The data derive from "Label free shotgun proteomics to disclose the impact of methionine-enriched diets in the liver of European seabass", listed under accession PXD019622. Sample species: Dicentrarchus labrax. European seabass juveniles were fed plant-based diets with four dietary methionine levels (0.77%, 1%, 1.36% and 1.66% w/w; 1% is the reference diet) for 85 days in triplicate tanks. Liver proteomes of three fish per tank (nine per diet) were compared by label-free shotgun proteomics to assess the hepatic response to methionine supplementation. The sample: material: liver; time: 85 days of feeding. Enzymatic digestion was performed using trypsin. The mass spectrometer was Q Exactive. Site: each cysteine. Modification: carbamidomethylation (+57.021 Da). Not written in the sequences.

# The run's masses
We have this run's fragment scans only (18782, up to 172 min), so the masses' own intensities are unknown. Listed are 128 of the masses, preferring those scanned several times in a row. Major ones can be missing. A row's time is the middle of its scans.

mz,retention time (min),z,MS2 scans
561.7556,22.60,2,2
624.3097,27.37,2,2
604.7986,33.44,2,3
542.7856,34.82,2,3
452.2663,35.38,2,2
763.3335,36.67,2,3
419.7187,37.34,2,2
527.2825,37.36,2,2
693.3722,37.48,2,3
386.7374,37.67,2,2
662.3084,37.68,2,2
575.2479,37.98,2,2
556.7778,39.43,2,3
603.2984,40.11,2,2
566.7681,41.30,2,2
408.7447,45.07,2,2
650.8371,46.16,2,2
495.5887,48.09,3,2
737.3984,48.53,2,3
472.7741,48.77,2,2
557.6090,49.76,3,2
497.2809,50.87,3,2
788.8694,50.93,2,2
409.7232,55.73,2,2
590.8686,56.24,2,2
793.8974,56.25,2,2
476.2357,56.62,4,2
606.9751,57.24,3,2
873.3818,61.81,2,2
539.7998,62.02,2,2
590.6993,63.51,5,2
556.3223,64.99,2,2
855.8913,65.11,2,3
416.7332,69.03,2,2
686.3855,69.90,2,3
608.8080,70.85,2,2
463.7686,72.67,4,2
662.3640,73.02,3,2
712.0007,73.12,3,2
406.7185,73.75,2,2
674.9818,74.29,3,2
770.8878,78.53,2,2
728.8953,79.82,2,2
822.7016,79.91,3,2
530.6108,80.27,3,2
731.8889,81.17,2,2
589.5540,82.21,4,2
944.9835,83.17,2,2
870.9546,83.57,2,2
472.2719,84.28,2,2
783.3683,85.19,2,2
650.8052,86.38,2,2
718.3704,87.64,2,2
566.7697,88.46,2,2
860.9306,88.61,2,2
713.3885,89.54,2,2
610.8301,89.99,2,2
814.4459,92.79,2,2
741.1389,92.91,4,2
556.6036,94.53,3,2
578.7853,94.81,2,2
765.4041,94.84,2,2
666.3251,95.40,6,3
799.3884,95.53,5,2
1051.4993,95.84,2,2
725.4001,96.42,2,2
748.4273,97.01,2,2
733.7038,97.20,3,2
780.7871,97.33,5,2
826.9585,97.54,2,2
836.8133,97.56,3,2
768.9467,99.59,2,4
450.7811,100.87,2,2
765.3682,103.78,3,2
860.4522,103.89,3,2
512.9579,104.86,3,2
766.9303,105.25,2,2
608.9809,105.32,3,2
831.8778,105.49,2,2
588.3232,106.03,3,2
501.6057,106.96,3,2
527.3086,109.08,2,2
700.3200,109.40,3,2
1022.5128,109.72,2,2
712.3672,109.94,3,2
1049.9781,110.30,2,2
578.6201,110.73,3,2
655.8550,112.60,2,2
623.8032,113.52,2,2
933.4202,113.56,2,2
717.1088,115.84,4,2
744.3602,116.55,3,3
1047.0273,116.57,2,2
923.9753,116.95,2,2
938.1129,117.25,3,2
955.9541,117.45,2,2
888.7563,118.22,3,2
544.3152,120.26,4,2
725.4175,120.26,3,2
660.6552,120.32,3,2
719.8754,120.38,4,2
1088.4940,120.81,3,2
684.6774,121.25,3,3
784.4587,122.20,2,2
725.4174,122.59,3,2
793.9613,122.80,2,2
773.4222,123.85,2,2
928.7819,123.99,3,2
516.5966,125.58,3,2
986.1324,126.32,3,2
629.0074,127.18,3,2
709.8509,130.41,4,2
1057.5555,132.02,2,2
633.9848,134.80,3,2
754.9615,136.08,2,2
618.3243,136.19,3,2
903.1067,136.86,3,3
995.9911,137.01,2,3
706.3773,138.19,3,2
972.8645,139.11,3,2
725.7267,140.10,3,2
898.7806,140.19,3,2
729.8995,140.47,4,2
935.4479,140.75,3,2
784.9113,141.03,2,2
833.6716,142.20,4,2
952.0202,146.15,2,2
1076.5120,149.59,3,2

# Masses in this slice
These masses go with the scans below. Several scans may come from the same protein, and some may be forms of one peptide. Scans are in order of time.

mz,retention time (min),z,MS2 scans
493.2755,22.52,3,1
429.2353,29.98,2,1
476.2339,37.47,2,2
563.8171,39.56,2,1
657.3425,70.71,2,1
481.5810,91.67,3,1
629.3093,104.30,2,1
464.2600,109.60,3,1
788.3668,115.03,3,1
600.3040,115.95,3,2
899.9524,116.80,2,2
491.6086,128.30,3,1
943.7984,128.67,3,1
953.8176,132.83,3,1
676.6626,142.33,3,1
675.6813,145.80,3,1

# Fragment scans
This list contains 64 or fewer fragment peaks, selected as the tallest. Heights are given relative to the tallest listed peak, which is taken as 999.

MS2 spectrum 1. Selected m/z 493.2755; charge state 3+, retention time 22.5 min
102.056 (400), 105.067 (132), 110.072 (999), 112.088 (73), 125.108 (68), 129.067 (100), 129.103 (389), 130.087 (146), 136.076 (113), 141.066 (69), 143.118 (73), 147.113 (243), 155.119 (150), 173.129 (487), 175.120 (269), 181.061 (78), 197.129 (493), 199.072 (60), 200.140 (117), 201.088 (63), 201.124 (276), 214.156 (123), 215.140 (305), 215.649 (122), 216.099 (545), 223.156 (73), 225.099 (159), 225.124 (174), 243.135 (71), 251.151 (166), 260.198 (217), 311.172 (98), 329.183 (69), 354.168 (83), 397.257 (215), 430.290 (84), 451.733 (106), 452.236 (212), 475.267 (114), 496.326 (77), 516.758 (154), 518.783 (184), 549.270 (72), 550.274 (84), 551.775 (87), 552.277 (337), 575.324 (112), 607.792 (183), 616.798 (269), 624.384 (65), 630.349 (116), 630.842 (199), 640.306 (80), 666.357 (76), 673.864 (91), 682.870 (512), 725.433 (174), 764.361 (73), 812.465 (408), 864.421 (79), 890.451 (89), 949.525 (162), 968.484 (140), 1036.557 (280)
Rank 1: LSQISHSTQVHLK
Match confidence: 99%
Alternatives: none
From: Transmembrane BAX inhibitor motif-containing protein 6 (tegt, A0A8C4IIU1)
Annotated peaks: 147.113 is y1; 260.198 is y2; 397.257 is y3; 496.326 is y4; 624.384 is y5; 725.433 is y6; 812.465 is y7; 949.525 is y8; 475.267 is y8++; 1036.557 is y9; 518.783 is y9++; 575.324 is y10++; 682.870 is y12++; 201.124 is b2; 329.183 is b3; 666.357 is b6; 129.103 is y1-H2O; 130.087 is y1-NH3; 630.349 is y11-H2O++; 630.842 is y11-NH3++; 673.864 is y12-H2O++; 311.172 is b3-H2O; 173.129 is a2; 216.099 is SQ internal; 223.156 is HL-CO internal; 225.099 is SH internal; 251.151 is HL internal; 110.072 is imm H

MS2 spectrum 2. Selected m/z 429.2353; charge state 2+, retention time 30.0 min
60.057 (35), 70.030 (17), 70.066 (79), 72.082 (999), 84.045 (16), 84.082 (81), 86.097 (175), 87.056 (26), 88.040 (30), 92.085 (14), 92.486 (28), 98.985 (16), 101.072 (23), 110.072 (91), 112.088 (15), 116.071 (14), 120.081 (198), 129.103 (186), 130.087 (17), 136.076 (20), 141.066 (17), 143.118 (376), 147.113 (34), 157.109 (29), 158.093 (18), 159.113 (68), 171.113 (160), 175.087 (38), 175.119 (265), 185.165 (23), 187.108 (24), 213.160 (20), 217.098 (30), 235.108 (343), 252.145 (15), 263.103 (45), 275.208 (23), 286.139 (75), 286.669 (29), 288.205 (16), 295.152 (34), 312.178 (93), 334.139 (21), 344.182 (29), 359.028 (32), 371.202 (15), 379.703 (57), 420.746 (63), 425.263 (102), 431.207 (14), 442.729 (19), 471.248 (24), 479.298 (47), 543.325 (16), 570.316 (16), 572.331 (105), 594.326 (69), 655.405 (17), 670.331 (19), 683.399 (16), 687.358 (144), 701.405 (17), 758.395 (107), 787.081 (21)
Rank 1: VADFIHR
Match confidence: 99%
Alternatives: none
From: Serine hydroxymethyltransferase (A0A8P4GJ62)
Annotated peaks: 175.119 is y1; 312.178 is y2; 425.263 is y3; 572.331 is y4; 286.669 is y4++; 687.358 is y5; 344.182 is y5++; 758.395 is y6; 379.703 is y6++; 171.113 is b2; 286.139 is b3; 157.109 is y1-H2O; 158.093 is y1-NH3; 295.152 is y2-NH3; 670.331 is y5-NH3; 143.118 is a2; 235.108 is DF-CO internal; 263.103 is DF internal; 334.139 is ADF internal; 72.082 is imm V; 86.097 is imm L/I; 88.040 is imm D; 110.072 is imm H; 112.088 is imm R-NH3; 120.081 is imm F

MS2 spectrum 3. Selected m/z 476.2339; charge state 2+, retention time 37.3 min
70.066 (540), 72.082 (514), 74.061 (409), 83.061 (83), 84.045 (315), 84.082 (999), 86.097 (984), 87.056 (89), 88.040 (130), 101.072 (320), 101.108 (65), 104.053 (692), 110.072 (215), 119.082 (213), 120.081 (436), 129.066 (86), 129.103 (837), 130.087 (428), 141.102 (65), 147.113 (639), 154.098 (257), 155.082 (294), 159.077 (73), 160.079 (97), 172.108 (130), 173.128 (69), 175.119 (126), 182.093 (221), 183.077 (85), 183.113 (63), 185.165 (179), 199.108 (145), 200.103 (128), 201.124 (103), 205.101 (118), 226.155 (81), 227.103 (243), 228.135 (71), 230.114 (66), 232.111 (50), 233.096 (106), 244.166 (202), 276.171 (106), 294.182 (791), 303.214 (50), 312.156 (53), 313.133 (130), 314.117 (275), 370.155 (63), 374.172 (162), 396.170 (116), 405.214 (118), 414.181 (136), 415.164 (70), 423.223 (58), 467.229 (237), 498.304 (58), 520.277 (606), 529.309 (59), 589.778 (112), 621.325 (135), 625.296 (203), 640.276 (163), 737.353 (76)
Rank 1: QAMTPEFK
Match confidence: 99%
Alternatives: none
From: Serine hydroxymethyltransferase (A0A8P4GJ62)
Annotated peaks: 147.113 is y1; 294.182 is y2; 423.223 is y3; 520.277 is y4; 621.325 is y5; 200.103 is b2; 129.103 is y1-H2O; 130.087 is y1-NH3; 276.171 is y2-H2O; 405.214 is y3-H2O; 182.093 is b2-H2O; 183.077 is b2-NH3; 313.133 is b3-H2O; 314.117 is b3-NH3; 414.181 is b4-H2O; 415.164 is b4-NH3; 640.276 is b6-H2O; 101.072 is a1; 172.108 is a2; 467.229 is prec-H2O++; 199.108 is TP internal; 205.101 is MT-CO internal; 227.103 is PE internal; 233.096 is MT internal; 374.172 is PEF internal; 70.066 is imm P; 74.061 is imm T; 84.045 is imm E-H2O; 84.082 is imm K-NH3; 101.108 is imm K; 104.053 is imm M; 120.081 is imm F

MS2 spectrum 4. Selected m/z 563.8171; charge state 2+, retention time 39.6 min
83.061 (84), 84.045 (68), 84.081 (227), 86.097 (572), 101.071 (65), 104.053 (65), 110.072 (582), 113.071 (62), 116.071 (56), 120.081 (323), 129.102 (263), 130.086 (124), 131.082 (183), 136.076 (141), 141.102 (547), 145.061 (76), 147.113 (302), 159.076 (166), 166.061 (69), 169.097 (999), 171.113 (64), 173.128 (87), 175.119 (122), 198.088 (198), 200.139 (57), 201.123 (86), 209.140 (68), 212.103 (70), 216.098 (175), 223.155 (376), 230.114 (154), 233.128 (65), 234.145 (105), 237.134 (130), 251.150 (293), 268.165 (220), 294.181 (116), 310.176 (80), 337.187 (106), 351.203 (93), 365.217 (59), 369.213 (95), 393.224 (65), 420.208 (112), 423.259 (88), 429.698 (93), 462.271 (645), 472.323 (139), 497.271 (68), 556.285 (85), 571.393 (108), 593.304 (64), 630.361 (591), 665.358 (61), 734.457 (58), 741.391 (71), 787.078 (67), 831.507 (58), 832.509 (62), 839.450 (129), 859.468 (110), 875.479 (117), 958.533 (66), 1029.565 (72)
Rank 1: PAVTQPAPAFK
Match confidence: 99%
Alternatives: none
From: Thioredoxin-dependent peroxide reductase, mitochondrial (A0A8C4GLM6)
Annotated peaks: 147.113 is y1; 294.181 is y2; 365.217 is y3; 462.271 is y4; 630.361 is y6; 859.468 is y8; 958.533 is y9; 1029.565 is y10; 169.097 is b2; 268.165 is b3; 369.213 is b4; 497.271 is b5; 665.358 is b7; 129.102 is y1-H2O; 130.086 is y1-NH3; 741.391 is y7-NH3; 351.203 is b4-H2O; 141.102 is a2; 171.113 is AV internal; 173.128 is VT-CO internal; 201.123 is VT internal; 212.103 is TQ-H2O internal; 230.114 is TQ internal; 337.187 is PAPA internal; 84.045 is imm Q-NH3; 84.081 is imm K-NH3; 101.071 is imm Q; 120.081 is imm F

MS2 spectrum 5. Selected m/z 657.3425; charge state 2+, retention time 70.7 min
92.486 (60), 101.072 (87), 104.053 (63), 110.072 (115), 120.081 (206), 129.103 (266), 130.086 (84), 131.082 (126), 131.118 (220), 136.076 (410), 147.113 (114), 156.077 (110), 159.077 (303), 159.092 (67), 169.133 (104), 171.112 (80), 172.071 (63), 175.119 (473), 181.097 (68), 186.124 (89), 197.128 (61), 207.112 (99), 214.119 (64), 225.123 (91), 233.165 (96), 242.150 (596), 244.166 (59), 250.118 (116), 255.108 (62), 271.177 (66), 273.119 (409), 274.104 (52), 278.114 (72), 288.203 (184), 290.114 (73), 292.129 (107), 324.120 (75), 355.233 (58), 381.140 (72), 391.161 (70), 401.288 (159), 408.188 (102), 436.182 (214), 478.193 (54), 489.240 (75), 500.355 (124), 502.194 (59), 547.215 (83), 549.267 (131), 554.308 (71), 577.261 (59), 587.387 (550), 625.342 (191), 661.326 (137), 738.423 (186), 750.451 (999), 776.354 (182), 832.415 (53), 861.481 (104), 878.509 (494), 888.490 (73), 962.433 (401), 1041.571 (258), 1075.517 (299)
Rank 1: TGNYQYSVILR
Match confidence: 90%
Alternatives: none
From: Translocation protein SEC63 homolog (sec63, A0A8C4DXC7)
Annotated peaks: 175.119 is y1; 288.203 is y2; 401.288 is y3; 500.355 is y4; 587.387 is y5; 750.451 is y6; 878.509 is y7; 1041.571 is y8; 159.077 is b2; 273.119 is b3; 436.182 is b4; 271.177 is y2-NH3; 861.481 is y7-NH3; 255.108 is b3-H2O; 547.215 is b5-NH3; 131.082 is a2; 408.188 is a4; 172.071 is GN internal; 250.118 is NY-CO internal; 278.114 is NY internal; 292.129 is YQ internal; 101.072 is imm Q; 136.076 is imm Y

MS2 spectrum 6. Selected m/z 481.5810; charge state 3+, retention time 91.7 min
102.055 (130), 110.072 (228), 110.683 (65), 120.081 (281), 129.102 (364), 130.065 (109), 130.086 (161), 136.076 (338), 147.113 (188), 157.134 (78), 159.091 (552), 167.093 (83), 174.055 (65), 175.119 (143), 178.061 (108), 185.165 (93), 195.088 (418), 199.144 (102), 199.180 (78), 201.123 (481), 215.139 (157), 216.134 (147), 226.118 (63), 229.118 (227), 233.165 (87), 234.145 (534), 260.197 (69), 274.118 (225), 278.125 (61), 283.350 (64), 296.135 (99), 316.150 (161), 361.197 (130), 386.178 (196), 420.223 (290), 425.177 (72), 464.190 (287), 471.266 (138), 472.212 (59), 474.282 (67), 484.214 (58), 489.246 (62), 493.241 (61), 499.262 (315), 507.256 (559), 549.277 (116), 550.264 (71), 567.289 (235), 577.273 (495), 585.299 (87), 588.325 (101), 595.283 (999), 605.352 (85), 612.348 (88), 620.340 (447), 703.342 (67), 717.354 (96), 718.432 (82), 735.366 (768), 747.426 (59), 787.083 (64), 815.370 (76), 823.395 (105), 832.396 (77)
Rank 1: GHTADLLDLSWSK
Match confidence: 99%
Alternatives: none
From: WD repeat-containing protein 44 (wdr44, A0A8C4DL46)
Annotated peaks: 147.113 is y1; 234.145 is y2; 420.223 is y3; 507.256 is y4; 620.340 is y5; 735.366 is y6; 195.088 is b2; 296.135 is b3; 595.283 is b6; 823.395 is b8; 129.102 is y1-H2O; 130.086 is y1-NH3; 216.134 is y2-H2O; 489.246 is y4-H2O; 717.354 is y6-H2O; 278.125 is b3-H2O; 464.190 is b5-H2O; 577.273 is b6-H2O; 167.093 is a2; 567.289 is a6; 201.123 is LS internal; 229.118 is DL internal; 274.118 is SW internal; 316.150 is DLS internal; 425.177 is HTAD internal; 110.072 is imm H; 159.091 is imm W

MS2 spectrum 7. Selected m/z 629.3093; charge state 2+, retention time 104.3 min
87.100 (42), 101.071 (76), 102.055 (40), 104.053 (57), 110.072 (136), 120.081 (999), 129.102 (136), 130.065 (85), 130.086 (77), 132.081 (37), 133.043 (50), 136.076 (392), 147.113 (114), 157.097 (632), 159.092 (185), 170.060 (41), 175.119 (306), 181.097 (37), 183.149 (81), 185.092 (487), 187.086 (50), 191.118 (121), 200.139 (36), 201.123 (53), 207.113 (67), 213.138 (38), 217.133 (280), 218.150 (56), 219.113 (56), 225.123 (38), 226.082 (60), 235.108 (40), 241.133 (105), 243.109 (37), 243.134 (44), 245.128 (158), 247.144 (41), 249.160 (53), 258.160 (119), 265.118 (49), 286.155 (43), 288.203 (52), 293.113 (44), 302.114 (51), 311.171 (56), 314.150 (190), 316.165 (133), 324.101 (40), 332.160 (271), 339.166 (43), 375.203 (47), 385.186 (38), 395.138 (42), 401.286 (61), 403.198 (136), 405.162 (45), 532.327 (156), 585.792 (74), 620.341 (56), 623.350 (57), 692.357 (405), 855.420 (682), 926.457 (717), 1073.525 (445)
Rank 1: SPFAYCMLIR
Match confidence: 99%
Alternatives: none
From: Coatomer subunit gamma (copg2, A0A8C4I4I6)
Annotated peaks: 175.119 is y1; 288.203 is y2; 401.286 is y3; 532.327 is y4; 692.357 is y5; 855.420 is y6; 926.457 is y7; 1073.525 is y8; 585.792 is y9++; 185.092 is b2; 332.160 is b3; 403.198 is b4; 314.150 is b3-H2O; 385.186 is b4-H2O; 157.097 is a2; 375.203 is a4; 191.118 is FA-CO internal; 207.113 is AY-CO internal; 217.133 is PF-CO internal; 219.113 is FA internal; 235.108 is AY internal; 245.128 is PF internal; 316.165 is PFA internal; 324.101 is YC internal; 395.138 is AYC internal; 405.162 is CML internal; 104.053 is imm M; 120.081 is imm F; 133.043 is imm C(cam); 136.076 is imm Y

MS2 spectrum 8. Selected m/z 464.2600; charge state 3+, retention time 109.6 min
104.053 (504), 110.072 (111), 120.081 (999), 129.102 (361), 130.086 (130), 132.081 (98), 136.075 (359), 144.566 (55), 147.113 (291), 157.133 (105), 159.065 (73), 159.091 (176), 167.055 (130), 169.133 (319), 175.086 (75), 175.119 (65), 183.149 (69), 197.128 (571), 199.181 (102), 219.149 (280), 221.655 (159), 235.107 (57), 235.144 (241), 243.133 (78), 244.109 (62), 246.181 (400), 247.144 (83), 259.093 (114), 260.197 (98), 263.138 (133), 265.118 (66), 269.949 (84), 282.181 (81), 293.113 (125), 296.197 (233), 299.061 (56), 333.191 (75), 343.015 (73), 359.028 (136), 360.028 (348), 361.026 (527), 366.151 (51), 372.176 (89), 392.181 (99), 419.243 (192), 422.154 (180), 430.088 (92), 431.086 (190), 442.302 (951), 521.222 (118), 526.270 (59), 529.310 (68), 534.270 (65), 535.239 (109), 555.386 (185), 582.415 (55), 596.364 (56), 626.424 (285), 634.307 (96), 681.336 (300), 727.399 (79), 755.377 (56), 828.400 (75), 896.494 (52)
Rank 1: VYEELMAIPVVK
Match confidence: 99%
Alternatives: none
From: Bifunctional glutamate/proline--tRNA ligase (eprs1, A0A8C4NRT5)
Annotated peaks: 147.113 is y1; 246.181 is y2; 442.302 is y4; 221.655 is y4++; 555.386 is y5; 626.424 is y6; 263.138 is b2; 392.181 is b3; 521.222 is b4; 634.307 is b5; 129.102 is y1-H2O; 130.086 is y1-NH3; 235.144 is a2; 282.181 is AIP internal; 296.197 is PVV internal; 372.176 is EEL internal; 422.154 is YEE internal; 535.239 is YEEL internal; 104.053 is imm M; 136.075 is imm Y

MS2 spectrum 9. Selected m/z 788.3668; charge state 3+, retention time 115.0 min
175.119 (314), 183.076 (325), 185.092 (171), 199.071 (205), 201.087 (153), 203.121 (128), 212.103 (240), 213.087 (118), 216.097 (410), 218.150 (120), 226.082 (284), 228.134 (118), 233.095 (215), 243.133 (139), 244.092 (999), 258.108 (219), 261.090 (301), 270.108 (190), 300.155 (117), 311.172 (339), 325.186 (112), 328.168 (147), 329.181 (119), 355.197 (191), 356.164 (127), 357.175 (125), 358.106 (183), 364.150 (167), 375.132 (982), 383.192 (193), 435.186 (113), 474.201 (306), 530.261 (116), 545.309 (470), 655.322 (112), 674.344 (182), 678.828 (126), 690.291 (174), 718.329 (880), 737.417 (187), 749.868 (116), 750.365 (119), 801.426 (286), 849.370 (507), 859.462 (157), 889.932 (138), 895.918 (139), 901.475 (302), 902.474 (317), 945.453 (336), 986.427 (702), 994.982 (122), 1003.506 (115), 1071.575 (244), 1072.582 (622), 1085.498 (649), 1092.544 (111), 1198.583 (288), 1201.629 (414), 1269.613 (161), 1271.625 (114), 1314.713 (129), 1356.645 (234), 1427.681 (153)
Rank 1: NEMVVYEAASAIVHMPNCTAR
Match confidence: 99%
Alternatives: none
From: Coatomer subunit gamma (copg2, A0A8C4I4I6)
Annotated peaks: 175.119 is y1; 718.329 is y6; 849.370 is y7; 986.427 is y8; 1085.498 is y9; 1198.583 is y10; 1269.613 is y11; 1356.645 is y12; 678.828 is y12++; 1427.681 is y13; 749.868 is y14++; 895.918 is y16++; 945.453 is y17++; 994.982 is y18++; 244.092 is b2; 375.132 is b3; 474.201 is b4; 226.082 is b2-H2O; 358.106 is b3-NH3; 216.097 is a2; 212.103 is PN internal; 233.095 is EM-CO internal; 261.090 is EM internal; 364.150 is YEA internal; 435.186 is YEAA internal; 750.365 is y14++ isotope
Probable co-eluting peptide: EAGVPDGLFCVVQGGAETGTLLCHHPMVAK (4+, m/z 788.39): 201.087 is b2; 218.150 is y2; 258.108 is b3; 357.175 is b4; 545.309 is y5; 1092.544 is y9

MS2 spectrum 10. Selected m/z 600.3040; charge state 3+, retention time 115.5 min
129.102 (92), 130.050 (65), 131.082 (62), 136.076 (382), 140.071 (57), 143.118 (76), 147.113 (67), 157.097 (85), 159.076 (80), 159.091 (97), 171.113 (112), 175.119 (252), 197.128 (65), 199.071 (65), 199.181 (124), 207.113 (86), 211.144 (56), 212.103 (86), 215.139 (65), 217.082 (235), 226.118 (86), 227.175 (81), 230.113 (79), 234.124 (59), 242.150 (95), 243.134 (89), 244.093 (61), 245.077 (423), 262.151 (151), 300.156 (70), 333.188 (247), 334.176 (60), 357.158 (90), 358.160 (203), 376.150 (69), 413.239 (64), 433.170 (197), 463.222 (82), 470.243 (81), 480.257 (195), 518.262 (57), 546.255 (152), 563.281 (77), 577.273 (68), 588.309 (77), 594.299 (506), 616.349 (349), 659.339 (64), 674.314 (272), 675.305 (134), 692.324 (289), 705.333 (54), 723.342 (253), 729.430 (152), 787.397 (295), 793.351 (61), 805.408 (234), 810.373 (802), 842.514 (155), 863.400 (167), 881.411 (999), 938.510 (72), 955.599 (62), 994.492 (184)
Rank 1: QTYGLELIASENFASR
Match confidence: 99%
Alternatives: none
From: Serine hydroxymethyltransferase (A0A8P4GJ62)
Annotated peaks: 175.119 is y1; 262.151 is y2; 333.188 is y3; 480.257 is y4; 594.299 is y5; 723.342 is y6; 810.373 is y7; 881.411 is y8; 994.492 is y9; 230.113 is b2; 563.281 is b5; 692.324 is b6; 805.408 is b7; 577.273 is y5-NH3; 705.333 is y6-H2O; 793.351 is y7-NH3; 863.400 is y8-H2O; 212.103 is b2-H2O; 376.150 is b3-NH3; 433.170 is b4-NH3; 546.255 is b5-NH3; 674.314 is b6-H2O; 675.305 is b6-NH3; 787.397 is b7-H2O; 131.082 is AS-CO internal; 143.118 is GL-CO internal; 159.076 is AS internal; 171.113 is GL internal; 199.071 is SE-H2O internal; 199.181 is LI-CO internal; 215.139 is LE-CO internal; 217.082 is SE internal; 227.175 is LI internal; 243.134 is LE internal; 244.093 is EN internal; 300.156 is GLE internal; 334.176 is YGL internal; 413.239 is GLEL internal; 463.222 is YGLE internal; 136.076 is imm Y

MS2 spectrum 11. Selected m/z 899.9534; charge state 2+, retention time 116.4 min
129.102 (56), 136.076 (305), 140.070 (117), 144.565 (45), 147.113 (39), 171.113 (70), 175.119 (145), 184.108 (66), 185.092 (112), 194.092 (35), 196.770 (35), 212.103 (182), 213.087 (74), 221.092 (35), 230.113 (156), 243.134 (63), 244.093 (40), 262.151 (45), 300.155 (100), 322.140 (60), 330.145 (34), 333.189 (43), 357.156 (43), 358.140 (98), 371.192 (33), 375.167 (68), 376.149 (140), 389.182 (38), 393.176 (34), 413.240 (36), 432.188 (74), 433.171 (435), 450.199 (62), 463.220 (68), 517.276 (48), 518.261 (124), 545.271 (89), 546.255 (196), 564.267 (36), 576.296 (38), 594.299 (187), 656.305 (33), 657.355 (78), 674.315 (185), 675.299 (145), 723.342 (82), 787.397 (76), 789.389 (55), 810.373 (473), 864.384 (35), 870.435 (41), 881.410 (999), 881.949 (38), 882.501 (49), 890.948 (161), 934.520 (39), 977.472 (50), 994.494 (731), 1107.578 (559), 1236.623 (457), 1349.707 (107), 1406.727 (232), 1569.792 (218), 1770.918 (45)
The same neutral mass as scan 10, at another charge. Recurring here: scan 10's y1, y2, y3, y5, y6, y7, y8 and y9.
Rank 1: QTYGLELIASENFASR
Match confidence: 99%
Alternatives: none
From: Serine hydroxymethyltransferase (A0A8P4GJ62)
Annotated peaks: 175.119 is y1; 262.151 is y2; 333.189 is y3; 594.299 is y5; 723.342 is y6; 810.373 is y7; 881.410 is y8; 994.494 is y9; 1107.578 is y10; 1236.623 is y11; 1349.707 is y12; 1406.727 is y13; 1569.792 is y14; 230.113 is b2; 393.176 is b3; 450.199 is b4; 864.384 is y8-NH3; 977.472 is y9-NH3; 212.103 is b2-H2O; 213.087 is b2-NH3; 375.167 is b3-H2O; 376.149 is b3-NH3; 432.188 is b4-H2O; 433.171 is b4-NH3; 545.271 is b5-H2O; 546.255 is b5-NH3; 674.315 is b6-H2O; 675.299 is b6-NH3; 787.397 is b7-H2O; 890.948 is prec-H2O++; 171.113 is GL internal; 221.092 is YG internal; 243.134 is LE internal; 244.093 is EN internal; 300.155 is GLE internal; 322.140 is TYG internal; 413.240 is GLEL internal; 463.220 is YGLE internal; 136.076 is imm Y

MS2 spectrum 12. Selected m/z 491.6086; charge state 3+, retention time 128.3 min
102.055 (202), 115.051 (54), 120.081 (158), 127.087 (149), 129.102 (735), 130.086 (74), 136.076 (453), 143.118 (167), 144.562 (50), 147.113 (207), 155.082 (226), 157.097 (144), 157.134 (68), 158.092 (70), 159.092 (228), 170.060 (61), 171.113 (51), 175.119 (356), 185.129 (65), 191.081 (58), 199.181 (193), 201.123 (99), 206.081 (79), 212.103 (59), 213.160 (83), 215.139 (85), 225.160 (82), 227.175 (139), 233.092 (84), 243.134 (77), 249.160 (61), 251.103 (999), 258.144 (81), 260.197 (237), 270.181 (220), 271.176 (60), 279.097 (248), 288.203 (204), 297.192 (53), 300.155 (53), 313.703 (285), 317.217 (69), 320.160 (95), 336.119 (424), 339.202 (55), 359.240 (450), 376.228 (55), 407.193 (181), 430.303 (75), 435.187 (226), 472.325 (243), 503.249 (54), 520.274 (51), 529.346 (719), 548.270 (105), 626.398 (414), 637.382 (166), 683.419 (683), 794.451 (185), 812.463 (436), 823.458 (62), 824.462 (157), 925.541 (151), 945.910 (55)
Rank 1: DYGVLLEGPGIALR
Match confidence: 99%
Alternatives: none
From: Thioredoxin-dependent peroxide reductase, mitochondrial (A0A8C4GLM6)
Annotated peaks: 175.119 is y1; 288.203 is y2; 359.240 is y3; 472.325 is y4; 529.346 is y5; 626.398 is y6; 313.703 is y6++; 683.419 is y7; 812.463 is y8; 925.541 is y9; 279.097 is b2; 336.119 is b3; 435.187 is b4; 548.270 is b5; 158.092 is y1-NH3; 271.176 is y2-NH3; 794.451 is y8-H2O; 251.103 is a2; 407.193 is a4; 520.274 is a5; 127.087 is GP-CO internal; 129.102 is GV-CO internal; 143.118 is GI-CO internal; 155.082 is GP internal; 157.097 is GV internal; 157.134 is IA-CO internal; 171.113 is GI internal; 185.129 is IA internal; 199.181 is LL-CO internal; 212.103 is GPG internal; 213.160 is VL internal; 215.139 is LE-CO internal; 227.175 is LL internal; 243.134 is LE internal; 270.181 is GVL internal; 300.155 is LEG internal; 320.160 is YGV internal; 339.202 is PGIA internal; 102.055 is imm E; 136.076 is imm Y

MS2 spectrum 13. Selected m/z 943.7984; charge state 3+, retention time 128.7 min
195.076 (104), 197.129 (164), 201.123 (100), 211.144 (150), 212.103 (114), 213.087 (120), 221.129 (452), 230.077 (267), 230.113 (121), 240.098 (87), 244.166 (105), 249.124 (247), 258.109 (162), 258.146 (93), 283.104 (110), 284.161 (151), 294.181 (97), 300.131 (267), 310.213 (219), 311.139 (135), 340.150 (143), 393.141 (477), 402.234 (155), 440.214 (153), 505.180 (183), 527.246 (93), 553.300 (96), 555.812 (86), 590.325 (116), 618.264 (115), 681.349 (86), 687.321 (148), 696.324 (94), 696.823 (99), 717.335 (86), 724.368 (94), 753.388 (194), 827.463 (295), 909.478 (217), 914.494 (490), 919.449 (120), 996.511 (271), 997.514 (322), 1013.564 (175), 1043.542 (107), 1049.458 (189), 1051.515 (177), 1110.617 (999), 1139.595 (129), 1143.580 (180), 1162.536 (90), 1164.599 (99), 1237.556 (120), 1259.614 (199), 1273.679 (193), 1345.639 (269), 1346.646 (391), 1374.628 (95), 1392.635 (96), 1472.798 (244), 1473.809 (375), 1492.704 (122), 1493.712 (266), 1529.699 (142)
Rank 1: QEVADTADHVLETFYPVSPNIDLQK
Match confidence: 90%
Alternatives: none
From: Large ribosomal subunit protein mL37 (mrpl37, A0A8P4KLZ7)
Annotated peaks: 827.463 is y7; 914.494 is y8; 1013.564 is y9; 1110.617 is y10; 555.812 is y10++; 1273.679 is y11; 258.109 is b2; 258.146 is y2-NH3; 240.098 is b2-H2O; 340.150 is b3-NH3; 1049.458 is b10-NH3; 1162.536 is b11-NH3; 1392.635 is b13-NH3; 696.324 is b13-H2O++; 696.823 is b13-NH3++; 230.113 is a2; 284.161 is PVS internal; 440.214 is PNID internal; 553.300 is PNIDL internal

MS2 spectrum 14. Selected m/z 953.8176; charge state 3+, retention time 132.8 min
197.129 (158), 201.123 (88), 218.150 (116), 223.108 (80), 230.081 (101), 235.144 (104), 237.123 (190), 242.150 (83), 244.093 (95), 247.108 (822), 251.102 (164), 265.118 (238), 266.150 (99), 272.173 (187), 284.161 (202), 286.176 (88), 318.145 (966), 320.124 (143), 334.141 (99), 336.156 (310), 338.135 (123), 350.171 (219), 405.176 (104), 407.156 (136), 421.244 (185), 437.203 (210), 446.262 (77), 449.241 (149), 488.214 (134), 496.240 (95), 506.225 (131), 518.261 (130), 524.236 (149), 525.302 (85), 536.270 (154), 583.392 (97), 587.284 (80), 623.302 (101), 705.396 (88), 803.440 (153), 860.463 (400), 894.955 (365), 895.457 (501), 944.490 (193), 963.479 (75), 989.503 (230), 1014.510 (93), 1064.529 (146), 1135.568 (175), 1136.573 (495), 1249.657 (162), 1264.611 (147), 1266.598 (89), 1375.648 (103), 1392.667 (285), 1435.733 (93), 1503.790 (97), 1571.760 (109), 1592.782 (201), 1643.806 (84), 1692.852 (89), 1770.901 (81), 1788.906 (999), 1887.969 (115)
Rank 1: YTALSSSYVVPVSIQEATEEMKEVAK
Match confidence: 99%
Alternatives: none
From: Bifunctional glutamate/proline--tRNA ligase (eprs1, A0A8C4NRT5)
Annotated peaks: 218.150 is y2; 446.262 is y4; 705.396 is y6; 963.479 is y8; 1064.529 is y9; 1135.568 is y10; 1264.611 is y11; 1392.667 is y12; 1592.782 is y14; 1788.906 is y16; 894.955 is y16++; 1887.969 is y17; 944.490 is y17++; 265.118 is b2; 336.156 is b3; 449.241 is b4; 536.270 is b5; 623.302 is b6; 201.123 is y2-NH3; 1375.648 is y12-NH3; 1770.901 is y16-H2O; 247.108 is b2-H2O; 318.145 is b3-H2O; 518.261 is b5-H2O; 1249.657 is b12-H2O; 237.123 is a2; 421.244 is a4; 197.129 is VP internal; 223.108 is SY-CO internal; 242.150 is IQ internal; 251.102 is SY internal; 266.150 is PVS-H2O internal; 284.161 is PVS internal; 286.176 is TAL internal; 320.124 is SSY-H2O internal; 338.135 is SSY internal; 350.171 is SYV internal; 437.203 is SSYV internal; 525.302 is PVSIQ internal; 895.457 is y16++ isotope
Probable co-eluting peptide: VAGDEWLFEGPGTYIPR (2+, m/z 953.97): 272.173 is y2; 803.440 is y7; 860.463 is y8; 989.503 is y9; 1136.573 is y10; 1435.733 is y12

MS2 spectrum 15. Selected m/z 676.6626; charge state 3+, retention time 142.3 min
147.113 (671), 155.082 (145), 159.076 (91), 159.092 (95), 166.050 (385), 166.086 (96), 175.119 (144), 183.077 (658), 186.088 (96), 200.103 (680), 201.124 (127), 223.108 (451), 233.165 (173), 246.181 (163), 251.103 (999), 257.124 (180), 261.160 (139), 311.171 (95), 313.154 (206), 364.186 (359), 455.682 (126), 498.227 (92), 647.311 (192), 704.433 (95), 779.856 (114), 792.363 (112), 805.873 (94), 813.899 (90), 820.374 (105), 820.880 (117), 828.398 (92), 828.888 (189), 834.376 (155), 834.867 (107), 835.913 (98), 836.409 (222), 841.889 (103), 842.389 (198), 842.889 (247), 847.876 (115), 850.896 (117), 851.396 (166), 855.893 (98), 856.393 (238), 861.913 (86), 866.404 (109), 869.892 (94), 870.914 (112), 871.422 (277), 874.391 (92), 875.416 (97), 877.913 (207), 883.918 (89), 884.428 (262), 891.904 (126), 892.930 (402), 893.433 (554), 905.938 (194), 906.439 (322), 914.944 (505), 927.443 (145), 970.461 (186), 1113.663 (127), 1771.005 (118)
Rank 1: no reliable match

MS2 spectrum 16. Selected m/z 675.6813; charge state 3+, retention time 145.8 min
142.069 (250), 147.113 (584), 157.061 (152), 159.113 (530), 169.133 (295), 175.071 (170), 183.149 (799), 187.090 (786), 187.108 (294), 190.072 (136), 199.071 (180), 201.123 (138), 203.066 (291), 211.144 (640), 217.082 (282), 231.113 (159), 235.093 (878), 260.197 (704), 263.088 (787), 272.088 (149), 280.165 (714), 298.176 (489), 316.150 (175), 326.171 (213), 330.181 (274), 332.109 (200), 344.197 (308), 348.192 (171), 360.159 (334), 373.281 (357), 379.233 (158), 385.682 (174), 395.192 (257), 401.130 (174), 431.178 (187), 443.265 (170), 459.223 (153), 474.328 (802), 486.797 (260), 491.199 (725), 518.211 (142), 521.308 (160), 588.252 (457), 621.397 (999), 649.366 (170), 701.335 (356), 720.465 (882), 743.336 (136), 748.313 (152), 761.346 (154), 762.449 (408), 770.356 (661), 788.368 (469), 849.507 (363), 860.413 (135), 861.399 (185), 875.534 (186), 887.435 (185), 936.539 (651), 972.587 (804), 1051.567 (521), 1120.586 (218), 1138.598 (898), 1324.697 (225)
Rank 1: MMLDPLSVSDSEVFTIIK
Match confidence: 99%
Alternatives: none
From: Serine hydroxymethyltransferase (A0A8P4GJ62)
Annotated peaks: 147.113 is y1; 260.197 is y2; 373.281 is y3; 474.328 is y4; 621.397 is y5; 720.465 is y6; 849.507 is y7; 936.539 is y8; 1051.567 is y9; 1138.598 is y10; 1324.697 is y12; 263.088 is b2; 491.199 is b4; 588.252 is b5; 701.335 is b6; 788.368 is b7; 887.435 is b8; 1120.586 is y10-H2O; 770.356 is b7-H2O; 235.093 is a2; 159.113 is SV-CO internal; 175.071 is SD-CO internal; 183.149 is PL-CO internal; 187.108 is SV internal; 199.071 is SE-H2O internal; 201.123 is LS internal; 203.066 is SD internal; 211.144 is PL internal; 217.082 is SE internal; 280.165 is PLS-H2O internal; 298.176 is PLS internal; 316.150 is SEV internal; 326.171 is LDP internal; 330.181 is VFT-H2O internal; 332.109 is DSE internal; 348.192 is VFT internal; 360.159 is MLD internal; 431.178 is DSEV internal

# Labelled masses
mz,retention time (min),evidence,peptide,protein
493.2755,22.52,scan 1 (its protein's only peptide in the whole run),LSQISHSTQVHLK,tegt (rests on one peptide)
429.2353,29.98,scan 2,VADFIHR,Serine hydroxymethyltransferase (A0A8P4GJ62)
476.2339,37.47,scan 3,QAMTPEFK,Serine hydroxymethyltransferase (A0A8P4GJ62)
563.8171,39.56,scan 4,PAVTQPAPAFK,"Thioredoxin-dependent peroxide reductase, mitochondrial (A0A8C4GLM6)"
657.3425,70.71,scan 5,TGNYQYSVILR,sec63
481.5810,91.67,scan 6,GHTADLLDLSWSK,wdr44
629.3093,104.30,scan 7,SPFAYCMLIR,copg2
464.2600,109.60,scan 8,VYEELMAIPVVK,eprs1
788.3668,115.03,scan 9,NEMVVYEAASAIVHMPNCTAR,copg2
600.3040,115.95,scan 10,QTYGLELIASENFASR,Serine hydroxymethyltransferase (A0A8P4GJ62)
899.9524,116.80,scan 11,QTYGLELIASENFASR,Serine hydroxymethyltransferase (A0A8P4GJ62)
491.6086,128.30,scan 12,DYGVLLEGPGIALR,"Thioredoxin-dependent peroxide reductase, mitochondrial (A0A8C4GLM6)"
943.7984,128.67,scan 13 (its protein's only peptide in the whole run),QEVADTADHVLETFYPVSPNIDLQK,mrpl37 (rests on one peptide)
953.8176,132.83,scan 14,YTALSSSYVVPVSIQEATEEMKEVAK,eprs1
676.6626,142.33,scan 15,no label,-
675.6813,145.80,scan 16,MMLDPLSVSDSEVFTIIK,Serine hydroxymethyltransferase (A0A8P4GJ62)

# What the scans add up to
- Scans 2, 3, 10, 11 and 16: 4 peptides of Serine hydroxymethyltransferase (A0A8P4GJ62). These scans cover residues 23-40, 46-61, 319-326 and 422-428 of its 485 residues.
- Scans 4 and 12: 2 peptides of Thioredoxin-dependent peroxide reductase, mitochondrial (A0A8C4GLM6). These scans cover residues 51-61 and 159-172 of its 243 residues.
- Scans 7 and 9: 2 peptides of Coatomer subunit gamma (copg2, A0A8C4I4I6). These scans cover residues 275-284 and 313-333 of its 923 residues.
- Scans 8 and 14: 2 peptides of Bifunctional glutamate/proline--tRNA ligase (eprs1, A0A8C4NRT5). These scans cover residues 512-537 and 1371-1382 of its 1687 residues.